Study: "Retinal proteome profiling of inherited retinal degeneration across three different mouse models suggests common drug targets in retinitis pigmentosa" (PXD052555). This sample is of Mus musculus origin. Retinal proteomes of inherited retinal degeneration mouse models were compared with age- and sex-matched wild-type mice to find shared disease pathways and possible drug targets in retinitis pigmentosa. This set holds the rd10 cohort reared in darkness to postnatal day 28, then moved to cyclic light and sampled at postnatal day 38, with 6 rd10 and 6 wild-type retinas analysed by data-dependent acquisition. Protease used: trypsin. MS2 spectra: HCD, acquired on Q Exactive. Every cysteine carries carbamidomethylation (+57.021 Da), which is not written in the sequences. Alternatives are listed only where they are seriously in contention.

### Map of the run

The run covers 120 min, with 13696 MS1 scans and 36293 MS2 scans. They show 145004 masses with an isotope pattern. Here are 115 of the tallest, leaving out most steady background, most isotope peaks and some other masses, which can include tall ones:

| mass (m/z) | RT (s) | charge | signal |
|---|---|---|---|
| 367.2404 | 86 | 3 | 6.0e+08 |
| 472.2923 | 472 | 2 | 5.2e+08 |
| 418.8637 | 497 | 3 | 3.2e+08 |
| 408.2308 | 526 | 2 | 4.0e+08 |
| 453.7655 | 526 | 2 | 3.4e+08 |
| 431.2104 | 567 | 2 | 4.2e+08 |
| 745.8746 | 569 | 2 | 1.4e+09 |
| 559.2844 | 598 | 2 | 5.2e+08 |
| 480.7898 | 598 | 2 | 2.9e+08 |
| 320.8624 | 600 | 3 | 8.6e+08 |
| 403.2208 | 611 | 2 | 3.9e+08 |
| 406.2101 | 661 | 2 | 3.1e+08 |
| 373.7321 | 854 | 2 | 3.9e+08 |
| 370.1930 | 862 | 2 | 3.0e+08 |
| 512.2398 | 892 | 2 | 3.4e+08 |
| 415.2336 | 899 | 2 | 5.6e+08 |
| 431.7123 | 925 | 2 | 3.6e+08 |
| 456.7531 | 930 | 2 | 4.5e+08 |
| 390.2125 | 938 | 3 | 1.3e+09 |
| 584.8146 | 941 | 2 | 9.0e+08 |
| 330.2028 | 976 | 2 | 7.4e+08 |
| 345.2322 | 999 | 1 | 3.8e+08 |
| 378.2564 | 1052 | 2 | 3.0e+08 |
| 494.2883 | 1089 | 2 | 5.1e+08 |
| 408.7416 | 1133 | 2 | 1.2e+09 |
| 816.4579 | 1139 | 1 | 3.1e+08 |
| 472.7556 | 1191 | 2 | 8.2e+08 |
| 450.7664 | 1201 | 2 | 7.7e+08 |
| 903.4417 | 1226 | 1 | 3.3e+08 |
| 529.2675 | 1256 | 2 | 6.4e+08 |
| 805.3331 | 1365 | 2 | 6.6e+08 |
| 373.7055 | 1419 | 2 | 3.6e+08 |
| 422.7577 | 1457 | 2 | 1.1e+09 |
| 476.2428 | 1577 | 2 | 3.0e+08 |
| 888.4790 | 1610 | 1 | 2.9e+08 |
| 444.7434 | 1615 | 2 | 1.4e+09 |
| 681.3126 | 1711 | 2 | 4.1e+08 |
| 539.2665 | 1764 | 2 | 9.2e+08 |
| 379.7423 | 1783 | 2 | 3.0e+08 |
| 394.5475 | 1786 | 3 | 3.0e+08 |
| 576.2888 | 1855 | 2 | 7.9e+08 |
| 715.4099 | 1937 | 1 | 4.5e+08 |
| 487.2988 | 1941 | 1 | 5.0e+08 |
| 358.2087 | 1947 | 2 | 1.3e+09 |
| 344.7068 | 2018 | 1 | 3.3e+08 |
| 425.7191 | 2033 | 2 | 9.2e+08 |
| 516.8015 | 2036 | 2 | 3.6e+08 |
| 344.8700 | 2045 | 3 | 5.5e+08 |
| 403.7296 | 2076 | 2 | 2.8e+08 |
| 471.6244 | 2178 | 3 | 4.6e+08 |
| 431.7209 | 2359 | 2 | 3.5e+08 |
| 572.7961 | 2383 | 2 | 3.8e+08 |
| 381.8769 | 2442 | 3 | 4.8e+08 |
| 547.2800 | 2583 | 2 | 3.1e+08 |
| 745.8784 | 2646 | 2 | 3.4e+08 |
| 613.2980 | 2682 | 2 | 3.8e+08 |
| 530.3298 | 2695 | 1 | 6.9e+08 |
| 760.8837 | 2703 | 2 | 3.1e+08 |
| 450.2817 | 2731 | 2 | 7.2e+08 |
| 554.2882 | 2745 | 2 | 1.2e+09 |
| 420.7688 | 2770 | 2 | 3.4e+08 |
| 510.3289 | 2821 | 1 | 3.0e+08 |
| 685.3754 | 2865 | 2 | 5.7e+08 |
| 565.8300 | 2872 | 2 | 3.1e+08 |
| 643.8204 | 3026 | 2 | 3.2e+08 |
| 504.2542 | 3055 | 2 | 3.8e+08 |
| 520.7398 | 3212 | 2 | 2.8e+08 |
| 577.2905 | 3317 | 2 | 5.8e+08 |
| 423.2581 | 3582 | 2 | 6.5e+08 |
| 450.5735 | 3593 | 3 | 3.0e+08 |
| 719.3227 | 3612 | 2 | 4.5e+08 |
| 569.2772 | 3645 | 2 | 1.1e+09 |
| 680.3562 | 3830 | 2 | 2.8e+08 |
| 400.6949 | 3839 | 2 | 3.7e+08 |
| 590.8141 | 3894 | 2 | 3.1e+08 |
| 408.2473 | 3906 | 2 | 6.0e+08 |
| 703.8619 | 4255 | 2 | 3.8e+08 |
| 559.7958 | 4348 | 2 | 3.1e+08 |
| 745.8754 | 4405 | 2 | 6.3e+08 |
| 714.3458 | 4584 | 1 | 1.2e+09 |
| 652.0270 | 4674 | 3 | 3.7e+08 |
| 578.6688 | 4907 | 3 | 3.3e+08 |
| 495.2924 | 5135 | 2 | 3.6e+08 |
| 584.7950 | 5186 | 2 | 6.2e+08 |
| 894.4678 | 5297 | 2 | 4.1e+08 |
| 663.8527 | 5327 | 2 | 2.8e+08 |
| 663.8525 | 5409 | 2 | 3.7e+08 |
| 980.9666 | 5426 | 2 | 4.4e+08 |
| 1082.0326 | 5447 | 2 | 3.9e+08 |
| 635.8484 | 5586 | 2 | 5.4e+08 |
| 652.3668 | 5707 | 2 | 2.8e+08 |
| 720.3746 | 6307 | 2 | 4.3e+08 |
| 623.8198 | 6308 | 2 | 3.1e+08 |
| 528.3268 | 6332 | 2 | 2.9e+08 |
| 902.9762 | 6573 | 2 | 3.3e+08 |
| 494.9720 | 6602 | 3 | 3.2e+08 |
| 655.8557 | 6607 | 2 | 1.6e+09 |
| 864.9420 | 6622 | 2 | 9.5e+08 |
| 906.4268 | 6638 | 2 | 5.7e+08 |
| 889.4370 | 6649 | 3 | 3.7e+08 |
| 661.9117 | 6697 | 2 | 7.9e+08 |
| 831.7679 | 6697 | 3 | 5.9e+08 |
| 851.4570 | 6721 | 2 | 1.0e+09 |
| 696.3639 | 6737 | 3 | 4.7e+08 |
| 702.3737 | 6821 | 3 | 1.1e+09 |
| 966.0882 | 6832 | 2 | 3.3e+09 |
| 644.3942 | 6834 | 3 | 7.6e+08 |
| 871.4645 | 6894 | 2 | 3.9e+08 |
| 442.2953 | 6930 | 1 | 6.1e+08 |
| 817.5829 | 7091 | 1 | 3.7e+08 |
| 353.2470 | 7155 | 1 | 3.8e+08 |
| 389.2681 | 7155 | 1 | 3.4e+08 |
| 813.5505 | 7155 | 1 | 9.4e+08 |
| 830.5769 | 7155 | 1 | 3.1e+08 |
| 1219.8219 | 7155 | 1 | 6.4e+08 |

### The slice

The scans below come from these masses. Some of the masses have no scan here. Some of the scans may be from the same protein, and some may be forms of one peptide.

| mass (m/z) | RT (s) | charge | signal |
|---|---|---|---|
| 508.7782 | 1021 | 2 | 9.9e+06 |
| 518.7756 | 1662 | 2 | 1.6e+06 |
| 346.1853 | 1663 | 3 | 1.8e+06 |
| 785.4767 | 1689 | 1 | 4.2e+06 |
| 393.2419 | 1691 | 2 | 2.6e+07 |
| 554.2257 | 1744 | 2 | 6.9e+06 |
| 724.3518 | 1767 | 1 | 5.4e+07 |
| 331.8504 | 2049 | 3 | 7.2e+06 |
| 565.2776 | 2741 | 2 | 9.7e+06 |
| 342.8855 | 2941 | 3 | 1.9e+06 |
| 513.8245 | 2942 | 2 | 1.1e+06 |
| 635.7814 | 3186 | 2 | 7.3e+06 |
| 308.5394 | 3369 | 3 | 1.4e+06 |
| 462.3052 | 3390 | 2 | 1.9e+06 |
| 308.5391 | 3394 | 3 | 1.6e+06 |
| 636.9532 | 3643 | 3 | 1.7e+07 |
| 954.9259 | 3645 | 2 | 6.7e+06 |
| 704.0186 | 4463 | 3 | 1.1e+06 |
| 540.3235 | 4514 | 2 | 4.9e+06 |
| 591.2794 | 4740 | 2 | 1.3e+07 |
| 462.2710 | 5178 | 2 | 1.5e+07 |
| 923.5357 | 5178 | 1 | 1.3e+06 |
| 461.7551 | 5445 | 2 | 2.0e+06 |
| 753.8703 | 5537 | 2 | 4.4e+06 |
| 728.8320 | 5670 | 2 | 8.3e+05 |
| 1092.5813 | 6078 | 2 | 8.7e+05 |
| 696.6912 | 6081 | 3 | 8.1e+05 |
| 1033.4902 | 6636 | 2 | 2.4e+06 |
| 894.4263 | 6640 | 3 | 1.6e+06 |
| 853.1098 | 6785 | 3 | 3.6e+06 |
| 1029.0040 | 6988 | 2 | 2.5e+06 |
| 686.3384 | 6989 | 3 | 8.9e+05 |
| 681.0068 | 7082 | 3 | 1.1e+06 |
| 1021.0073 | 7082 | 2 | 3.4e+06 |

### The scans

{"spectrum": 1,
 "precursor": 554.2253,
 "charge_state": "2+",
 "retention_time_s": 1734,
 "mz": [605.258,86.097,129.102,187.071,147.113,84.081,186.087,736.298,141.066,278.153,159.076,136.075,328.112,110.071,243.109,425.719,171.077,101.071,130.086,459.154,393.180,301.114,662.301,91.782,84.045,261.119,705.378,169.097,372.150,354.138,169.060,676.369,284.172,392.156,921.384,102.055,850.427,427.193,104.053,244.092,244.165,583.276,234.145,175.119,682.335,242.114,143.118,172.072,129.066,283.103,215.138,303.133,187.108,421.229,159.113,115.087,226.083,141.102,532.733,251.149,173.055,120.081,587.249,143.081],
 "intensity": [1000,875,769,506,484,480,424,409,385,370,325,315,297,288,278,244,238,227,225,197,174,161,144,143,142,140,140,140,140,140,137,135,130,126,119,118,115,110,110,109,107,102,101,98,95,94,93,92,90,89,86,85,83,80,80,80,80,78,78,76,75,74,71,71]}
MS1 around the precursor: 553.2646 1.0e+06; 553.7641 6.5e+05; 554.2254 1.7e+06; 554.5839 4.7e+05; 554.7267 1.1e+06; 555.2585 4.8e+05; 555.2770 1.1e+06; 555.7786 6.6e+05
Interpreted peaks: y5 605.258, y1-H2O 129.102, b2 187.071, y1 147.113, immonium K-NH3 84.081, y6 736.298, y2 278.153, a2 159.076, internal PDD 328.112, immonium Q 101.071, y1-NH3 130.086, internal MPDD 459.154, y3 393.180, internal DGQ 301.114, immonium Q-NH3 84.045, b4 372.150, b4-H2O 354.138, b2-H2O 169.060, y8 921.384, immonium M 104.053, b3 244.092, y5^2+ 303.133, b3-H2O 226.083, y5-H2O 587.249
Top hit: ADGQMPDDMK (confidence 99%)

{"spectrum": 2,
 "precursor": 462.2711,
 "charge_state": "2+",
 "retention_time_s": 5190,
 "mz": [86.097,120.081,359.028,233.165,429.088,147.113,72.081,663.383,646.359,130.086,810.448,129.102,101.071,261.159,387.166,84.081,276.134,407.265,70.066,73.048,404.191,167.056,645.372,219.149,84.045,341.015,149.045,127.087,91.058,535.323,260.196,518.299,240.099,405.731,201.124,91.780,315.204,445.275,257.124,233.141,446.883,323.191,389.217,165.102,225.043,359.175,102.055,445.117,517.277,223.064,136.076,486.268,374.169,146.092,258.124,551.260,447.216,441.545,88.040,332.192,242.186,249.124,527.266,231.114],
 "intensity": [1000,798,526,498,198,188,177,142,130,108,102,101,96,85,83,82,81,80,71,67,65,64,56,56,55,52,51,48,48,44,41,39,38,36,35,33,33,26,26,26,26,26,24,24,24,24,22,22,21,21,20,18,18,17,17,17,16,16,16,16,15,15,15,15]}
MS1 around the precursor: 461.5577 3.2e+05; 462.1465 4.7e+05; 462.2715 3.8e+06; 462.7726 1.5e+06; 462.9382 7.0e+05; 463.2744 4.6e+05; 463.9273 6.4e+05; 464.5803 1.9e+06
Interpreted peaks: immonium L/I 86.097, immonium F 120.081, a2 233.165, y1 147.113, y5 663.383, y5-NH3 646.359, y1-NH3 130.086, y6 810.448, y1-H2O 129.102, immonium Q 101.071, b2 261.159, immonium K-NH3 84.081, internal FQ 276.134, y3 407.265, internal FQQ 404.191, immonium Q-NH3 84.045, y4 535.323, y2 260.196, y4-NH3 518.299, y6^2+ 405.731, internal QQ 257.124, b3 389.217, b4 517.277, internal FQQF 551.260, y5^2+ 332.192, y2-H2O 242.186
Top hit: LFQQFLK (confidence 99%)

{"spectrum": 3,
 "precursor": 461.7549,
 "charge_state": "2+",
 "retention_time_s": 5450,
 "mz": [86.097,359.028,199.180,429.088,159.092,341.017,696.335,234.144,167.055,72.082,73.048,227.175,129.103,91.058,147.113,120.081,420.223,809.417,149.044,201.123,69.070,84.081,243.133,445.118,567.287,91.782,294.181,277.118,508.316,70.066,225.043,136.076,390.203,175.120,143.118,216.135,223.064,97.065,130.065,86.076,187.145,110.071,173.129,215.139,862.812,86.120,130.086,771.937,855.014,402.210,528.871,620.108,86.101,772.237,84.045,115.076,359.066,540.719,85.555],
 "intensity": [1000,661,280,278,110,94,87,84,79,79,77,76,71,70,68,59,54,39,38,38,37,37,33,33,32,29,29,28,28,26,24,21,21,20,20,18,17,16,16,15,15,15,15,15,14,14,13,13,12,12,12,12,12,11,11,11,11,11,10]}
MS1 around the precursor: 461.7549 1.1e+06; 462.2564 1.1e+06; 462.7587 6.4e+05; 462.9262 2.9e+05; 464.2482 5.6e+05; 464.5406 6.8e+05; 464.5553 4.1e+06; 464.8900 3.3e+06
Interpreted peaks: immonium L/I 86.097, a2 199.180, immonium W 159.092, y5 696.335, y2 234.144, b2 227.175, y1-H2O 129.103, y1 147.113, immonium F 120.081, y3 420.223, y6 809.417, immonium K-NH3 84.081, internal LE 243.133, y4 567.287, internal EF 277.118, internal LEF 390.203, y2-H2O 216.135, internal LE-CO 215.139, y1-NH3 130.086, y3-H2O 402.210, immonium E-H2O 84.045
Top hit: ILEFWSK (confidence 99%)

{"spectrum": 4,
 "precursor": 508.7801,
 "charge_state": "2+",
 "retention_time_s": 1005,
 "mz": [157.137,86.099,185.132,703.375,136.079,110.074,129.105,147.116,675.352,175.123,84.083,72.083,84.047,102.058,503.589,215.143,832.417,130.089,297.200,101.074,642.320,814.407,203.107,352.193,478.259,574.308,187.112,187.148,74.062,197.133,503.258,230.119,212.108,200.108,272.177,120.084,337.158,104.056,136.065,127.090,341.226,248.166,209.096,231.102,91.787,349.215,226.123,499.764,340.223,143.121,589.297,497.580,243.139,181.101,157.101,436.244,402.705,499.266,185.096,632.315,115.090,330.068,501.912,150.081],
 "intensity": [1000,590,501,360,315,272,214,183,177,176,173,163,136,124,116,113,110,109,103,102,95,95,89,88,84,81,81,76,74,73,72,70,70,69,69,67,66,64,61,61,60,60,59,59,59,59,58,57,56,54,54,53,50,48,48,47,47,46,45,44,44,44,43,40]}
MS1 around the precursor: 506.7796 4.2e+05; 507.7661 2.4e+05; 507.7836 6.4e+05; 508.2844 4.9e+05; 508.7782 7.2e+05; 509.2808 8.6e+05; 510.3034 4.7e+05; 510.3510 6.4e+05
Interpreted peaks: none made
Top hit: no reliable match

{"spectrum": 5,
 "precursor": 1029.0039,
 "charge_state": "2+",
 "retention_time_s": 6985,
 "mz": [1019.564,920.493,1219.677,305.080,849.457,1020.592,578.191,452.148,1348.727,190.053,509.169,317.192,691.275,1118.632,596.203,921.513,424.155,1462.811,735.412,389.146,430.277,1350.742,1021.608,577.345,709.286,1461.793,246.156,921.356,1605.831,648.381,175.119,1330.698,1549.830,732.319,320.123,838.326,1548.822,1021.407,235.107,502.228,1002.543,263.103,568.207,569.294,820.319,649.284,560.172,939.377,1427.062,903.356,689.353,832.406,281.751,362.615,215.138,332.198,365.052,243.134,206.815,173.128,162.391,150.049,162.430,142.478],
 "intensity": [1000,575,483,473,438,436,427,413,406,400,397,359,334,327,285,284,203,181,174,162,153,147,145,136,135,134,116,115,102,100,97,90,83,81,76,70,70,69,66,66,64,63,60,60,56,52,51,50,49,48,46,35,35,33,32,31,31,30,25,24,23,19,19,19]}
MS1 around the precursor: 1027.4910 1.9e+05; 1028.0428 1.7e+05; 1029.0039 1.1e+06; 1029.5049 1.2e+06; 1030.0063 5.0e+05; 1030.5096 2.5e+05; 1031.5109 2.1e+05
Interpreted peaks: y10 1019.564, y9 920.493, y12 1219.677, b2 305.080, y8 849.457, b5-H2O 578.191, b3 452.148, y13 1348.727, b1 190.053, b4 509.169, y3 317.192, b6-H2O 691.275, y11 1118.632, b5 596.203, a3 424.155, y7 735.412, y4 430.277, y5 577.345, b6 709.286, y14 1461.793, y2 246.156, b8-H2O 921.356, y6 648.381, y1 175.119, y13-H2O 1330.698, internal DFG 320.123, b7 838.326, internal DF-CO 235.107, y10-NH3 1002.543, internal DF 263.103, a5 568.207, b7-H2O 820.319, b8 939.377, internal LE-CO 215.138, internal AFI 332.198, internal LE 243.134
Top hit: [Acetyl]-M[Oxidation]DFGSLETVVANSAFIAAR (confidence 99%)

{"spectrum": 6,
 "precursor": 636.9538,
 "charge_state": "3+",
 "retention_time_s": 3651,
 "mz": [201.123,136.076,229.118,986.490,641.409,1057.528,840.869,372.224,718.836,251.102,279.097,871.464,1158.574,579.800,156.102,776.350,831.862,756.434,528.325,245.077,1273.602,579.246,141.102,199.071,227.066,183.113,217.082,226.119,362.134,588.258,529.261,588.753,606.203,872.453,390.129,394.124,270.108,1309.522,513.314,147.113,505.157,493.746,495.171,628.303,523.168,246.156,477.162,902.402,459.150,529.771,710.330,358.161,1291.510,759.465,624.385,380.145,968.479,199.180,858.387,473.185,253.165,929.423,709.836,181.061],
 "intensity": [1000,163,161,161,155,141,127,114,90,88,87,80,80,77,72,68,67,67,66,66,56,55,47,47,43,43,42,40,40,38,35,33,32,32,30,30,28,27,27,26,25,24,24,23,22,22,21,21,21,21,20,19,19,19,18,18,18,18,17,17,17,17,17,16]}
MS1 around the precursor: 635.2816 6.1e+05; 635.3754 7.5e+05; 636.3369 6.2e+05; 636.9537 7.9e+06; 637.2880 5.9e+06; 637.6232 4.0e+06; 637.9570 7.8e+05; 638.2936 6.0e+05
Interpreted peaks: a2 201.123, immonium Y 136.076, b2 229.118, y8 986.490, y5 641.409, y9 1057.528, y14^2+ 840.869, y3 372.224, y12^2+ 718.836, internal DY-CO 251.102, internal DY 279.097, y7 871.464, y10 1158.574, y13^2+ 776.350, y14-H2O^2+ 831.862, y6 756.434, y4 528.325, internal ED 245.077, y11 1273.602, internal DT-H2O 199.071, internal ED-H2O 227.066, internal DT 217.082, internal PQ 226.119, internal YDT-H2O 362.134, internal DYD 394.124, y1 147.113, y8^2+ 493.746, internal DYDT 495.171, y11-H2O^2+ 628.303, internal EDYD 523.168, b3 358.161, y5-NH3 624.385, internal YDT 380.145, y8-H2O 968.479, b4 473.185, y12-H2O^2+ 709.836
Top hit: DIEDYDTADDDLRPQK (confidence 99%)

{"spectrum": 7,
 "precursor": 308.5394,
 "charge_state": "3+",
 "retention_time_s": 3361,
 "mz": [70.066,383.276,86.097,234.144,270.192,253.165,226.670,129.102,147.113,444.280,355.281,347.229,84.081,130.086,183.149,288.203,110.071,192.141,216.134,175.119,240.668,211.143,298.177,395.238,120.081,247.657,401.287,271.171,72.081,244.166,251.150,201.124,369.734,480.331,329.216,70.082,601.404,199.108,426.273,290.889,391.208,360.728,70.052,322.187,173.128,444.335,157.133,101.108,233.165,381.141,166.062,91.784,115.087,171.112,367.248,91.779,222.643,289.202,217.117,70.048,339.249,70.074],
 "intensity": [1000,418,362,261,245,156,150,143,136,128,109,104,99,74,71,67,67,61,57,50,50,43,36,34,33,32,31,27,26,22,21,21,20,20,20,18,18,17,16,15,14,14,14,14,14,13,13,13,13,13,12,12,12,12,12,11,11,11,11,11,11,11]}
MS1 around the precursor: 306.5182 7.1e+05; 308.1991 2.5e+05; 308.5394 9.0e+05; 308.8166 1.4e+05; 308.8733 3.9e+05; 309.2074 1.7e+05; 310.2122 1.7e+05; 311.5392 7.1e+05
Interpreted peaks: immonium P 70.066, b3 383.276, immonium L/I 86.097, y2 234.144, b2 270.192, b2-NH3 253.165, y1-H2O 129.102, y1 147.113, y4 444.280, a3 355.281, y3 347.229, immonium K-NH3 84.081, y1-NH3 130.086, internal LP-CO 183.149, b3^2+ 192.141, y2-H2O 216.134, b4^2+ 240.668, internal LP 211.143, internal PLS 298.177, y5^2+ 271.171, internal LS 201.124, b4 480.331, y3-H2O 329.216, y4-H2O 426.273, internal LS-CO 173.128, immonium K 101.108, y4^2+ 222.643, y2-NH3 217.117
Top hit: LRLPPLSK (confidence 99%)

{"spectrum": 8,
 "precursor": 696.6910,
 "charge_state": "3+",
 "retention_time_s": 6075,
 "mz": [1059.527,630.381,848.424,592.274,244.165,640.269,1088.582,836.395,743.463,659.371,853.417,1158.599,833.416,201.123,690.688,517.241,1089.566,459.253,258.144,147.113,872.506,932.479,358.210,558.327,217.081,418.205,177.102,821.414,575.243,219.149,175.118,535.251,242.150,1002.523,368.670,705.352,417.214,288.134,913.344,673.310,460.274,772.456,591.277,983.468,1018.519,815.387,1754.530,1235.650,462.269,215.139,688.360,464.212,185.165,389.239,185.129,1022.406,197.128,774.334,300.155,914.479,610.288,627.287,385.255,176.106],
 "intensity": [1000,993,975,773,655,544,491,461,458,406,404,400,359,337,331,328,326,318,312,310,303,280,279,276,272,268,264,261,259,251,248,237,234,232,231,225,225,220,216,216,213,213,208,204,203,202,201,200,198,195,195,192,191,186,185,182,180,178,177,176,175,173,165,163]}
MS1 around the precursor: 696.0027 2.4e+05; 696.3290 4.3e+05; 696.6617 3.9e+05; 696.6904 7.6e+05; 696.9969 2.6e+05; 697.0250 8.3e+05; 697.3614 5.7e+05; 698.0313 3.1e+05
Interpreted peaks: y6 630.381, b5-NH3 640.269, y10 1088.582, b7-NH3 836.395, y7 743.463, b7 853.417, parent-H2O^3+ 690.688, y2-H2O 258.144, y1 147.113, y8 872.506, b7-H2O^2+ 418.205, b9-H2O^2+ 535.251, internal GLA 242.150, b6-H2O^2+ 368.670, b11^2+ 673.310, y4 460.274, y11 1235.650, y3 389.239, internal ELG 300.155
Top hit: QQDREPVFSEELGLAIEK (confidence 90%)

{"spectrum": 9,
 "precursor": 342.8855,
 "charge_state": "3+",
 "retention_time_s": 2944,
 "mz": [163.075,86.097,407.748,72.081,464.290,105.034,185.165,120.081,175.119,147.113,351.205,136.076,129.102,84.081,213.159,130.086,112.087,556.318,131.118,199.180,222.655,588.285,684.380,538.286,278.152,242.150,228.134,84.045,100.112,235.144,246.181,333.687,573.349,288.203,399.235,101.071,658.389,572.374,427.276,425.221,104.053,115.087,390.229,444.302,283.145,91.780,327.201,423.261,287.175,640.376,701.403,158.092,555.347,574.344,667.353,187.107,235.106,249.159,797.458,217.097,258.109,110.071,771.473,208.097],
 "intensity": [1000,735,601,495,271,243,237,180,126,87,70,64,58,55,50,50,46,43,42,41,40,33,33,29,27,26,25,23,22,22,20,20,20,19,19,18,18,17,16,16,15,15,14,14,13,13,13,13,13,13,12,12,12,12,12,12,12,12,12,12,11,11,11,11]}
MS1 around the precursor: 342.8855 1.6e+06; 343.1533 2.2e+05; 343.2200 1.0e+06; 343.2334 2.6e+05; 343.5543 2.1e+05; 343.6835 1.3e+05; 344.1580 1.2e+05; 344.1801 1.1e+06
Interpreted peaks: immonium L/I 86.097, y6^2+ 407.748, immonium V 72.081, y7^2+ 464.290, a2 185.165, y1 175.119, y5^2+ 351.205, b2 213.159, immonium R-NH3 112.087, y4-NH3 556.318, y3^2+ 222.655, y5-NH3 684.380, internal LQ 242.150, immonium E-H2O 84.045, y4 573.349, y6-NH3^2+ 399.235, immonium Q 101.071, y3-NH3 427.276, y3 444.302, y4^2+ 287.175, y5 701.403, y1-NH3 158.092, y6-NH3 797.458, internal QE 258.109
Top hit: VILQELRR (confidence 99%)

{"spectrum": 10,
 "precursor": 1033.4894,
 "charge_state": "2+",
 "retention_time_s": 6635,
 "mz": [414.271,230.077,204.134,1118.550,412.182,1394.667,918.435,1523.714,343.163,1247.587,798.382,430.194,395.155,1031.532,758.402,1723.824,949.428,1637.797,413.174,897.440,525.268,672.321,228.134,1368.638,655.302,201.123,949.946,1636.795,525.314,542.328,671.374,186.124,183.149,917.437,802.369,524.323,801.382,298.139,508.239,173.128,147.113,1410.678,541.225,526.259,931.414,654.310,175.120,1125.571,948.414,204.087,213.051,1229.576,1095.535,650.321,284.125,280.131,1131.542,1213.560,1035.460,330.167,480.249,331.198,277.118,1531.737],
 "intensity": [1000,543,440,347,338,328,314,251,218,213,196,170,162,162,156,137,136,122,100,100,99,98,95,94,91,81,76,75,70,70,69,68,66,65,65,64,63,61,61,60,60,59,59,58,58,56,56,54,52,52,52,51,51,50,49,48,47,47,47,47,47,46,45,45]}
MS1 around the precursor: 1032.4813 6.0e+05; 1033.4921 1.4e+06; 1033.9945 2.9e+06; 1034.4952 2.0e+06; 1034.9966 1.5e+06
Interpreted peaks: y4 414.271, b2 230.077, y2 204.134, y10 1118.550, b4-H2O 412.182, y12 1394.667, y8 918.435, y13 1523.714, b3 343.163, y11 1247.587, b4 430.194, y9 1031.532, y7 758.402, y15 1723.824, y14 M+1 1637.797, b5-H2O 525.268, b6 672.321, internal NL 228.134, b6-NH3 655.302, internal LS 201.123, y14 1636.795, y5 542.328, y6 671.374, y2-H2O 186.124, b7-NH3 802.369, b7-H2O 801.382, internal LS-CO 173.128, y1 147.113, b5-NH3 526.259, b8-NH3 931.414, b6-H2O 654.310, b2-NH3 213.051, y11-H2O 1229.576, b9 1035.460, internal SLE 330.167, internal EF 277.118
Top hit: DNLSLEFESLCSEQPIGK (confidence 99%)

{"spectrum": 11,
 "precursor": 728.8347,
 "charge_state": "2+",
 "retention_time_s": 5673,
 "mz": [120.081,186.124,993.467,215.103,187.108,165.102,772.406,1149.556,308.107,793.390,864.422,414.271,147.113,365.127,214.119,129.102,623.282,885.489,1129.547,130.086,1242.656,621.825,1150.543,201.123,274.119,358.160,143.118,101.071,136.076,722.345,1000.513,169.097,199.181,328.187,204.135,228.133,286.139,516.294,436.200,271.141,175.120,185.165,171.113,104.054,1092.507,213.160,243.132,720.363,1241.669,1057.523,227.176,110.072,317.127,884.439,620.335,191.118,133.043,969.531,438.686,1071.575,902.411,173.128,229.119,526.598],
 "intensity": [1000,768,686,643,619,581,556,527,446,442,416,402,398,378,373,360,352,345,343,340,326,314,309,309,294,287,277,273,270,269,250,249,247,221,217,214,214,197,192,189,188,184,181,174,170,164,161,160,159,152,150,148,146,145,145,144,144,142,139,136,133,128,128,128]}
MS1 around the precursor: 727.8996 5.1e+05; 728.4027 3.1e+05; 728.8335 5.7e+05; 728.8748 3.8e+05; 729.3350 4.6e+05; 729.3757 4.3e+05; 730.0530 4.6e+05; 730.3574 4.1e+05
Interpreted peaks: immonium F 120.081, y9 993.467, y11 1149.556, b2 308.107, y7 793.390, y8 864.422, b3 365.127, y5 623.282, y6 722.345, internal GVE 286.139, y1 175.120, immonium M 104.054, internal CGV 317.127, immonium C(cam) 133.043
Top hit: FCGVEAAVSEMTR (confidence 99%)

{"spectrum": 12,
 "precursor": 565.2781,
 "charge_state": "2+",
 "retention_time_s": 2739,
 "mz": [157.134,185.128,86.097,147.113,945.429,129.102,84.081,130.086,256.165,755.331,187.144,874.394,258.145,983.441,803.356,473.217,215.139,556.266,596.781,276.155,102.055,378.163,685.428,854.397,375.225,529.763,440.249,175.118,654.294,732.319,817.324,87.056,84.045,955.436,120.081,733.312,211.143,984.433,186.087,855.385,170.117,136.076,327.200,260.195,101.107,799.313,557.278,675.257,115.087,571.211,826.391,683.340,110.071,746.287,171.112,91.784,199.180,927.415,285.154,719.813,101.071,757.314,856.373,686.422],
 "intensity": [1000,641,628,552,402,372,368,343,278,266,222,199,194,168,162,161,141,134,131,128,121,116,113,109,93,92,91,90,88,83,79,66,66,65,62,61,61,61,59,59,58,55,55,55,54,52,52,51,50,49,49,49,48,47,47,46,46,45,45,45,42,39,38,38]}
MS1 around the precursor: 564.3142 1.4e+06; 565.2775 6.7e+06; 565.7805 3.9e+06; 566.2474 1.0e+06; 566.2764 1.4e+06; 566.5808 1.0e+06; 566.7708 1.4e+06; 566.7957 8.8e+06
Interpreted peaks: a2 157.134, b2 185.128, immonium L/I 86.097, y8 945.429, b3 256.165, y7 874.394, y8^2+ 473.217, parent-H2O^2+ 556.266, immonium E 102.055, y1 175.118, immonium N 87.056, immonium E-H2O 84.045, b9 955.436, internal AN 186.087, b8 826.391, y8-H2O 927.415, y7-H2O 856.373
Top hit: IAANEETPER (confidence 80%)

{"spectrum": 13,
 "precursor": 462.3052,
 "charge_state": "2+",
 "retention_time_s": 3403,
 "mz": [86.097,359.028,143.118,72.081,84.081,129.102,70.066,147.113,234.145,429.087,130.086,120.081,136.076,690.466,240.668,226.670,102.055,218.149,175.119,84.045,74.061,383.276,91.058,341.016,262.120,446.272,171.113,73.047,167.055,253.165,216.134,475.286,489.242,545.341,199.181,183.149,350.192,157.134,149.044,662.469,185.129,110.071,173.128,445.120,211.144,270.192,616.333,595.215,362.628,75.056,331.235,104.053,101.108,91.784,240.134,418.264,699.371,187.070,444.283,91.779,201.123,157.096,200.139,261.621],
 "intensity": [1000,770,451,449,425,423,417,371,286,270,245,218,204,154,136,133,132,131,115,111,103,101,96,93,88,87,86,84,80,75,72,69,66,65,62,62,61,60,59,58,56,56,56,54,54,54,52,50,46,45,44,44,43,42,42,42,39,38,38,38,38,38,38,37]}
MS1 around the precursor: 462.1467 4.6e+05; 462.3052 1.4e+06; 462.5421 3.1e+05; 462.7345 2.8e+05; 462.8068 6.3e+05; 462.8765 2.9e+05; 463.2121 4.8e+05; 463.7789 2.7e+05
Same neutral mass as scan 7, at another charge. Shared peaks include that scan's b2, b3, b4^2+, y1, y2 and y4.
Interpreted peaks: immonium L/I 86.097, immonium K-NH3 84.081, y1-H2O 129.102, immonium P 70.066, y1 147.113, y2 234.145, y1-NH3 130.086, b6 690.466, b4^2+ 240.668, b3 383.276, b2-NH3 253.165, y2-H2O 216.134, a6 662.469, b2 270.192, immonium K 101.108, y4 444.283
Top hit: LRLPPLSK (confidence 99%)

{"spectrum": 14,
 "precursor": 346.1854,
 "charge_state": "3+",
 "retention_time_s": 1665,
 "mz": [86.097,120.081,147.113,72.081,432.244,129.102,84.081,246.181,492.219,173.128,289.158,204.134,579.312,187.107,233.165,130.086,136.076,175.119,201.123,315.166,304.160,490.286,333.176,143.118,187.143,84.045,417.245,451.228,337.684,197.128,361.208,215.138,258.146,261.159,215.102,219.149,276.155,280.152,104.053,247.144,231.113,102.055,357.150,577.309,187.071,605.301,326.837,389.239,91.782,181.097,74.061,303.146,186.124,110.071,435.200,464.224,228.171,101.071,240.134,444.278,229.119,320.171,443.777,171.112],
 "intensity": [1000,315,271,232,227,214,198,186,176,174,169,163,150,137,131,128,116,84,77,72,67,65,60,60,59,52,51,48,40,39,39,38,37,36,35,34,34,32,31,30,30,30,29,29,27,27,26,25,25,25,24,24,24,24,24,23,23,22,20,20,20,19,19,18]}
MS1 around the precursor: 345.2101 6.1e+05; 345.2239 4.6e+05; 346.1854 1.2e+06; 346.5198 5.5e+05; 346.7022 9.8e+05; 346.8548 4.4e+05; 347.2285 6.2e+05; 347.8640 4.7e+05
Interpreted peaks: immonium L/I 86.097, y1 147.113, immonium V 72.081, y4 432.244, y1-H2O 129.102, immonium K-NH3 84.081, y2 246.181, b4 492.219, internal DV-CO 187.107, y1-NH3 130.086, immonium Y 136.076, internal GI-CO 143.118, y3 361.208, internal DV 215.102, a5 577.309, internal AD 187.071, b5 605.301, y1^2+ 74.061, b2-NH3 303.146, b3 435.200, a4 464.224, y2-H2O 228.171, b2 320.171, internal GI 171.112
Top hit: YRDGIADVK (confidence 99%)

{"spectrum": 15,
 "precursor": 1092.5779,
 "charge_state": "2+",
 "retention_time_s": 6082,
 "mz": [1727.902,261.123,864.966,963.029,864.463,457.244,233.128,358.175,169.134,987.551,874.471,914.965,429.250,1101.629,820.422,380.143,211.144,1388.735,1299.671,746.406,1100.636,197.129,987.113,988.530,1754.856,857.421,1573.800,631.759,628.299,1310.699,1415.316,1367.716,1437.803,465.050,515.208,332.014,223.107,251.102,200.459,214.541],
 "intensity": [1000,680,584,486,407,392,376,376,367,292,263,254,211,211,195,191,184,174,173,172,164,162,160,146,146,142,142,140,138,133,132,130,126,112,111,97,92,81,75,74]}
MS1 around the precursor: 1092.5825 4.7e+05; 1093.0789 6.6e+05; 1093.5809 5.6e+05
Interpreted peaks: y15 1727.902, b2 261.123, y15^2+ M+1 864.966, y15^2+ 864.463, b4 457.244, a2 233.128, b3 358.175, internal PV-CO 169.134, y8 987.551, y7 874.471, a4 429.250, y6 746.406, y9 1100.636, internal PV 197.129, b12 1310.699, internal PTSDN 515.208
Top hit: PYPVPTSDNILIQEQTQLK (confidence 90%)

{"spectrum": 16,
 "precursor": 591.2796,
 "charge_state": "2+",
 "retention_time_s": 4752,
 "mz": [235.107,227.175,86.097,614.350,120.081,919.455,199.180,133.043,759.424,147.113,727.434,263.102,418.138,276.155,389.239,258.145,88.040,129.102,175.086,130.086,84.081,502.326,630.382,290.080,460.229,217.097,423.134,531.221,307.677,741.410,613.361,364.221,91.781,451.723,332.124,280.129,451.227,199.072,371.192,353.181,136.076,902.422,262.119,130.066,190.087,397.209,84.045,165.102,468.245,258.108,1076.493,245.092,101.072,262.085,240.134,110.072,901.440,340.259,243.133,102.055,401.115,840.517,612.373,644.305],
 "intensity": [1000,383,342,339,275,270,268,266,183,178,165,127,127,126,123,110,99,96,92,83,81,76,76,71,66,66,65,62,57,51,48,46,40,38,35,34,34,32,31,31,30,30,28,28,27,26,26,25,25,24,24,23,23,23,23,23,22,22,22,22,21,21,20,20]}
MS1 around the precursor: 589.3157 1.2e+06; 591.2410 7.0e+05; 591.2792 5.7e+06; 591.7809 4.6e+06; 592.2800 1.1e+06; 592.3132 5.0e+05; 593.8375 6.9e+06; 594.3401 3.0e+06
Interpreted peaks: a2 235.107, internal LL 227.175, immonium L/I 86.097, immonium F 120.081, y7 919.455, internal LL-CO 199.180, immonium C(cam) 133.043, y6 759.424, y1 147.113, b2 263.102, internal CEQ 418.138, y2 276.155, y3 389.239, y2-H2O 258.145, a1 88.040, y1-H2O 129.102, y1-NH3 130.086, immonium K-NH3 84.081, y4 502.326, y5 630.382, internal CE 290.080, y7^2+ 460.229, b3 423.134, internal CEQL 531.221, y6-H2O 741.410, y5-NH3 613.361, y7-H2O^2+ 451.227, internal EQL 371.192, internal EQL-H2O 353.181, y7-NH3 902.422, immonium E-H2O 84.045, internal EQ 258.108, b2-H2O 245.092, immonium Q 101.072, internal CE-CO 262.085, y7-H2O 901.440, internal LE 243.133, immonium E 102.055, y5-H2O 612.373
Top hit: DFCEQLLEK (confidence 99%)

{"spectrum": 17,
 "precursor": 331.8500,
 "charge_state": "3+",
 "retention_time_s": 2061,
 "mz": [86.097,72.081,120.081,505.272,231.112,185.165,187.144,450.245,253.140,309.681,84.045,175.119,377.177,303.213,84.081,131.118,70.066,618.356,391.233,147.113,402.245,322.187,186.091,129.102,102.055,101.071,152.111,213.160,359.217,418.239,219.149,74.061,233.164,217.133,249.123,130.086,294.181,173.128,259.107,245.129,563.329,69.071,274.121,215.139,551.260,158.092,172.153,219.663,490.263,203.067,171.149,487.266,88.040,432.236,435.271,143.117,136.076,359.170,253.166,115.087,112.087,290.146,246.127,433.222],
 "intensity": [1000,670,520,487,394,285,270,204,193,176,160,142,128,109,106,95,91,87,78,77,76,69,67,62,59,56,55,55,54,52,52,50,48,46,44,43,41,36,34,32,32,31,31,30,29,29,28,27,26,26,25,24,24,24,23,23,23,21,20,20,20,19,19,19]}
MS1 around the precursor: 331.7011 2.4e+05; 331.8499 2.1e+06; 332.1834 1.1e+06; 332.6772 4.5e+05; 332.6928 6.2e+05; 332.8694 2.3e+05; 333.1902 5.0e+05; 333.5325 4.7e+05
Interpreted peaks: immonium L/I 86.097, immonium V 72.081, immonium F 120.081, y4 505.272, internal VI-CO 185.165, y4^2+ 253.140, y5^2+ 309.681, immonium E-H2O 84.045, y2 303.213, immonium K-NH3 84.081, y5 618.356, y1 147.113, y1-H2O 129.102, a1 102.055, y2^2+ 152.111, internal VI 213.160, y6^2+ 359.217, y3 418.239, y1^2+ 74.061, a2 249.123, y1-NH3 130.086, b2-H2O 259.107, internal SD 203.067, y4-H2O 487.266, immonium D 88.040, immonium R-NH3 112.087
Top hit: EFVISDRK (confidence 99%)

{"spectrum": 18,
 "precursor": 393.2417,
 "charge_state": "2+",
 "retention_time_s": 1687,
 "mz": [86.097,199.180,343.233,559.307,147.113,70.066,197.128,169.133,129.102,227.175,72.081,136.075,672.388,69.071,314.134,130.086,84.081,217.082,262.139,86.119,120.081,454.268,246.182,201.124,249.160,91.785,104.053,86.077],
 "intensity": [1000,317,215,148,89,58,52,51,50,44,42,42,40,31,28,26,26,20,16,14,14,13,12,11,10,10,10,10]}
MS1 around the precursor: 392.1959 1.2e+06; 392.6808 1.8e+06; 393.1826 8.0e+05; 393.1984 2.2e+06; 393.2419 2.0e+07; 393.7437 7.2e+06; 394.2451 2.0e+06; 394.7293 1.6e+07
Interpreted peaks: immonium L/I 86.097, a2 199.180, y3 343.233, y5 559.307, y1 147.113, immonium P 70.066, internal PV 197.128, internal PV-CO 169.133, y1-H2O 129.102, b2 227.175, immonium V 72.081, y6 672.388, internal SEP 314.134, y1-NH3 130.086, immonium K-NH3 84.081, internal SE 217.082, y4-H2O 454.268, y2 246.182, internal IS 201.124
Top hit: IISEPVK (confidence 98%)

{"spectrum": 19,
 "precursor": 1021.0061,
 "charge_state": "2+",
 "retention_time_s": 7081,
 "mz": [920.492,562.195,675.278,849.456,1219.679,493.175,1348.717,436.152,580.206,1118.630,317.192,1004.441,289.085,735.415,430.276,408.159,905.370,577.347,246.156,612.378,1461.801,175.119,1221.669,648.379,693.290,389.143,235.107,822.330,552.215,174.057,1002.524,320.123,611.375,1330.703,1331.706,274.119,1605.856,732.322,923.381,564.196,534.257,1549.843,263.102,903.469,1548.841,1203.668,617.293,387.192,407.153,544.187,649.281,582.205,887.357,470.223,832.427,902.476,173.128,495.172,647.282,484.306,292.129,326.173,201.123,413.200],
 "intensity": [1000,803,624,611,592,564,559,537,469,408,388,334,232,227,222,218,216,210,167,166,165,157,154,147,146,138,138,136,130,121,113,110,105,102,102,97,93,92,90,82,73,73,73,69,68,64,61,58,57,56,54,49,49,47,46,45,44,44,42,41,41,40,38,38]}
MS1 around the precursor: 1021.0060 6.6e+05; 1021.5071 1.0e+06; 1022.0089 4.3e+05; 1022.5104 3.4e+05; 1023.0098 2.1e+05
Compared with scan 5, this peptide measures about 16.00 Da lighter. The peaks in common include scan 5's y6, y7, y8, y9, y11, y12, y13 and y14. Shifted by that mass: scan 5's b1 to 174.057, b2 to 289.085, b3 to 436.152, b4 to 493.175, b5 to 580.206.
Interpreted peaks: y9 920.492, b5-H2O 562.195, b6-H2O 675.278, y8 849.456, y12 1219.679, b4 493.175, y13 1348.717, b3 436.152, b5 580.206, y11 1118.630, y3 317.192, b9-H2O 1004.441, b2 289.085, y7 735.415, y4 430.276, a3 408.159, b8-H2O 905.370, y5 577.347, y2 246.156, y14 1461.801, y1 175.119, y6 648.379, b6 693.290, internal DF-CO 235.107, b7 822.330, a5 552.215, b1 174.057, internal DFG 320.123, y13-H2O 1330.703, y13-H2O M+1 1331.706, internal FGS-H2O 274.119, y16 1605.856, b8 923.381, y15 M+1 1549.843, internal DF 263.102, y9-NH3 903.469, y15 1548.841, internal DFGS 407.153, y8-NH3 832.427, y9-H2O 902.476, internal SL-CO 173.128, internal FGS 292.129, internal SL 201.123
Top hit: [Acetyl]-MDFGSLETVVANSAFIAAR (confidence 99%)

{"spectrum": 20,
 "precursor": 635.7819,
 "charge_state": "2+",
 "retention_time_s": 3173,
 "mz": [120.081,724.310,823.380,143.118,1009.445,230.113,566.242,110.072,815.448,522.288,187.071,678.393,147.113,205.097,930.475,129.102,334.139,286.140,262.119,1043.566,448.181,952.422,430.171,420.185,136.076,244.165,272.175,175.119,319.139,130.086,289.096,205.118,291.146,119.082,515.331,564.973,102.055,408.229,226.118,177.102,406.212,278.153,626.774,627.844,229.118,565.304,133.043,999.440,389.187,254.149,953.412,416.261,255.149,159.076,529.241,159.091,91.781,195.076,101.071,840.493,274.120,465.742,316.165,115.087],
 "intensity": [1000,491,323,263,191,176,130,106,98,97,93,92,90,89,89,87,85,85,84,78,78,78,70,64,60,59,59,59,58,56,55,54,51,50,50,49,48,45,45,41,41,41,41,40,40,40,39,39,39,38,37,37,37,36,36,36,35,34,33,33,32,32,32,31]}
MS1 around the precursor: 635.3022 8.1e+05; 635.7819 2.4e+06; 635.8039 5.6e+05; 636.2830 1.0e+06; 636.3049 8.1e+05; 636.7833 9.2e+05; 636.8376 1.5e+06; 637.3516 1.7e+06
Interpreted peaks: immonium F 120.081, y6 724.310, y7 823.380, y9 1009.445, y4 566.242, internal GE 187.071, y1 147.113, internal GF 205.097, y1-H2O 129.102, internal FGE 334.139, internal GEV 286.140, b3 262.119, b5 448.181, y8 952.422, b5-H2O 430.171, a5 420.185, b4 319.139, y1-NH3 130.086, internal CQ 289.096, a4 291.146, immonium E 102.055, internal GF-CO 177.102, y3 406.212, y2 278.153, parent-H2O^2+ 626.774, internal EV 229.118, immonium C(cam) 133.043, y3-NH3 389.187, internal SA 159.076, b6-H2O 529.241, immonium Q 101.071
Top hit: GGFGEVSACQMK (confidence 99%)

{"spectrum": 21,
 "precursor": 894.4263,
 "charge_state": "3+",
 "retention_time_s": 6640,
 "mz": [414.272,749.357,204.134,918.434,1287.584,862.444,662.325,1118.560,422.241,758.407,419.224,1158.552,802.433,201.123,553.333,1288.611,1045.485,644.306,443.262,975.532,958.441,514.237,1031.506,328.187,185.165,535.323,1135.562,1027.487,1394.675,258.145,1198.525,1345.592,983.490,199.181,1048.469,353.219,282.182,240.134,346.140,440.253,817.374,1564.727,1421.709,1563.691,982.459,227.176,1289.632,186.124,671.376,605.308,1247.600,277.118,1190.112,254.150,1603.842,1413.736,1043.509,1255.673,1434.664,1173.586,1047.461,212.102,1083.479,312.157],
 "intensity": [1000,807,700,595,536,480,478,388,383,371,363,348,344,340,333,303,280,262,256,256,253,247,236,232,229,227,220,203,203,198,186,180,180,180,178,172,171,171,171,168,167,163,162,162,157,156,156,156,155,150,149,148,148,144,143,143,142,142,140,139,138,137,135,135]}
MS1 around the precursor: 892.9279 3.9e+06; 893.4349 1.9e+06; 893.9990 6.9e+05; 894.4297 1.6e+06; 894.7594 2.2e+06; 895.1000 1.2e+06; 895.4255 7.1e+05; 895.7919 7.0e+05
Relative to scan 10, the neutral mass is about 615.29 Da heavier. Shared peaks include scan 10's y2, y4, y6, y7, y8, y10, y11 and y12. Shifted by that mass: that scan's b3 to 958.441 (b8 here), b4 to 1045.485 (b9 here).
Interpreted peaks: y4 414.272, y2 204.134, y8 918.434, b11 1287.584, y10 1118.560, y7 758.407, b10 1158.552, b9 1045.485, b11^2+ 644.306, b8 958.441, b9-H2O^2+ 514.237, y9 1031.506, y12 1394.675, b14-NH3^2+ 817.374, b13 1563.691, y2-H2O 186.124, y6 671.376, y11 1247.600, b12 1434.664
Top hit: CEGLRDNLSLEFESLCSEQPIGK (confidence 99%)

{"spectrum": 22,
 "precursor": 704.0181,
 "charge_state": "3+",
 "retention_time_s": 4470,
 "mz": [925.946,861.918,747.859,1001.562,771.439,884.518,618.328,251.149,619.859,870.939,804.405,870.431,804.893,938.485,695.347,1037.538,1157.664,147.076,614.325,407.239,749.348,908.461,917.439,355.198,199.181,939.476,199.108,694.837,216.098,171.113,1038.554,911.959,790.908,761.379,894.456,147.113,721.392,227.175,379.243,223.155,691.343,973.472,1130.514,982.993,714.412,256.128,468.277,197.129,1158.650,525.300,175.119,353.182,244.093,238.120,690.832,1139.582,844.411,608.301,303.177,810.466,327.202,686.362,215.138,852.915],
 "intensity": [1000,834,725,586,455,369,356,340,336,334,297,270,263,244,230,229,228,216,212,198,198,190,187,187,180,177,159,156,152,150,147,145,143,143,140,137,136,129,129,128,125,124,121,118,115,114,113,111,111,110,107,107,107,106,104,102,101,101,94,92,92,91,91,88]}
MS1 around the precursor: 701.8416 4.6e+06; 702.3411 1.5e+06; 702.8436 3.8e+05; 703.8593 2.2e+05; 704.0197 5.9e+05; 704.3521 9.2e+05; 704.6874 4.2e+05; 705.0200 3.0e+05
Interpreted peaks: b16^2+ 925.946, b15^2+ 861.918, b13^2+ 747.859, b14^2+ 804.405, y2 147.076, b16-NH3^2+ 917.439, a2 199.181, b6 721.392, b2 227.175, b17-H2O^2+ 973.472, b12^2+ 690.832, b5 608.301, b15-H2O^2+ 852.915
Top hit: IIEDHLASRSEENIDQLAG (confidence 99%)

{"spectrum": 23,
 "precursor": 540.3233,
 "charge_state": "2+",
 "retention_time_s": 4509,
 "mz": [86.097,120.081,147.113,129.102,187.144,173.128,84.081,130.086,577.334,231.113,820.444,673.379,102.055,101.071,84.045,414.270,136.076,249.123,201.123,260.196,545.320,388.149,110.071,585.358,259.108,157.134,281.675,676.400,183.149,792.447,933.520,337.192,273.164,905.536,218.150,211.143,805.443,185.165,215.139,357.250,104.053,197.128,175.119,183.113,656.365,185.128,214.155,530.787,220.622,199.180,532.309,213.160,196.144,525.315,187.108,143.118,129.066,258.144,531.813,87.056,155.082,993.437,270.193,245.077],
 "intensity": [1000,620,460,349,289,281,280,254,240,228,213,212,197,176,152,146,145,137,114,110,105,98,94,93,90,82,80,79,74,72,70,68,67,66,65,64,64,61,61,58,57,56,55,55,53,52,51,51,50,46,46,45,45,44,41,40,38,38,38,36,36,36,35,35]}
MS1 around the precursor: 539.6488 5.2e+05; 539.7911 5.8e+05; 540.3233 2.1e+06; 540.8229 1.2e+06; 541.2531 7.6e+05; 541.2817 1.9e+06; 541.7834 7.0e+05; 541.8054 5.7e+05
Against scan 2, this peptide measures about 156.10 Da heavier. The peaks in common include that scan's y1 and y2. Moved by the same mass: scan 2's b3 to 545.320 (b4 here), b4 to 673.379 (b5 here).
Interpreted peaks: immonium L/I 86.097, immonium F 120.081, y1 147.113, y1-H2O 129.102, immonium K-NH3 84.081, y1-NH3 130.086, b6 820.444, b5 673.379, immonium Q 101.071, immonium Q-NH3 84.045, y2 260.196, b4 545.320, a6 792.447, b7 933.520, b5^2+ 337.192, b4^2+ 273.164, a7 905.536, parent-NH3^2+ M+1 532.309, parent-NH3^2+ 531.813, b2 270.193
Top hit: RLFQQFLK (confidence 99%)
Apparently also in the isolation window: EFEVYGPIK/2 at m/z 541.28, with y3 357.250, y4 414.270, y5 577.334, y6 676.400, y7 805.443

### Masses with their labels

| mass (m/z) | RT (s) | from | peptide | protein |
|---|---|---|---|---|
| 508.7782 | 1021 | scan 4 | unassigned | - |
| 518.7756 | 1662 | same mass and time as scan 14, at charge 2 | YRDGIADVK | Sugt1 |
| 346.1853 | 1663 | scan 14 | YRDGIADVK | Sugt1 |
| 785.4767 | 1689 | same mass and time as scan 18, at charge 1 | IISEPVK | Grk1 (or a close relative) |
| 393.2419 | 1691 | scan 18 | IISEPVK | Grk1 (or a close relative) |
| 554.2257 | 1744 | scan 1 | ADGQMPDDMK | Grk1 |
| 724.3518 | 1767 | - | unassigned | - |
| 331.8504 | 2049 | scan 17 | EFVISDRK | Cotl1 |
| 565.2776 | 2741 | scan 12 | IAANEETPER (uncertain) | Nasp, if the peptide is right |
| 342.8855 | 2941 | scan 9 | VILQELRR | Ube2v2 (or a close relative) |
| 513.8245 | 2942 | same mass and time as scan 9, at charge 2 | VILQELRR | Ube2v2 (or a close relative) |
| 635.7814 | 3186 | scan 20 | GGFGEVSACQMK | Grk1 |
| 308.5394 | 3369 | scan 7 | LRLPPLSK | Grk1 |
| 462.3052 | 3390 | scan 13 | LRLPPLSK | Grk1 |
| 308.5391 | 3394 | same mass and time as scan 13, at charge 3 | LRLPPLSK | Grk1 |
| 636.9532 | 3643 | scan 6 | DIEDYDTADDDLRPQK | Grk1 |
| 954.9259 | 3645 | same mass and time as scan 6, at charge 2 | DIEDYDTADDDLRPQK | Grk1 |
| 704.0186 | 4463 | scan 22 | IIEDHLASRSEENIDQLAG | Hpf1 |
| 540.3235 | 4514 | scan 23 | RLFQQFLK | Grk1 |
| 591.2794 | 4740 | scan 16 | DFCEQLLEK | Grk1 |
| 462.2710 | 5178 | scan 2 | LFQQFLK | Grk1 |
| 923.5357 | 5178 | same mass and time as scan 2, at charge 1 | LFQQFLK | Grk1 |
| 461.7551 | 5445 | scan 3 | ILEFWSK | Iars1 |
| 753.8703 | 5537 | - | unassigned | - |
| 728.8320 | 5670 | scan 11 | FCGVEAAVSEMTR | Psph |
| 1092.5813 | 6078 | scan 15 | PYPVPTSDNILIQEQTQLK | Iars1 |
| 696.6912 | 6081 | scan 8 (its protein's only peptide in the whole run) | QQDREPVFSEELGLAIEK | Bbs5 (rests on one peptide) |
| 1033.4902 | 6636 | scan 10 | DNLSLEFESLCSEQPIGK | Grk1 |
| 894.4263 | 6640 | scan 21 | CEGLRDNLSLEFESLCSEQPIGK | Grk1 |
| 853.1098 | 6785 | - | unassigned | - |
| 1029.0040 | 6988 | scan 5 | [Acetyl]-M[Oxidation]DFGSLETVVANSAFIAAR | Grk1 |
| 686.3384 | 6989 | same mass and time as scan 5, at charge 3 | [Acetyl]-M[Oxidation]DFGSLETVVANSAFIAAR | Grk1 |
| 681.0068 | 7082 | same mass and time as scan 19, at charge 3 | [Acetyl]-MDFGSLETVVANSAFIAAR | Grk1 |
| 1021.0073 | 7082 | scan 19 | [Acetyl]-MDFGSLETVVANSAFIAAR | Grk1 |

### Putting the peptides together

- Scans 1, 2, 5, 6, 7, 10, 13, 16, 18, 19, 20, 21 and 23: 11 peptides of Rhodopsin kinase GRK1 (Grk1, Q9WVL4). These scans cover residues 1-19, 39-77, 91-106, 199-210, 408-414, 425-433 and 536-545 of its 564 residues. 1 of the peptides could also come from a close relative.
- Scans 3 and 15: 2 peptides of Isoleucine--tRNA ligase, cytoplasmic (Iars1, Q8BU30). These scans cover residues 18-24 and 1043-1061 of its 1262 residues.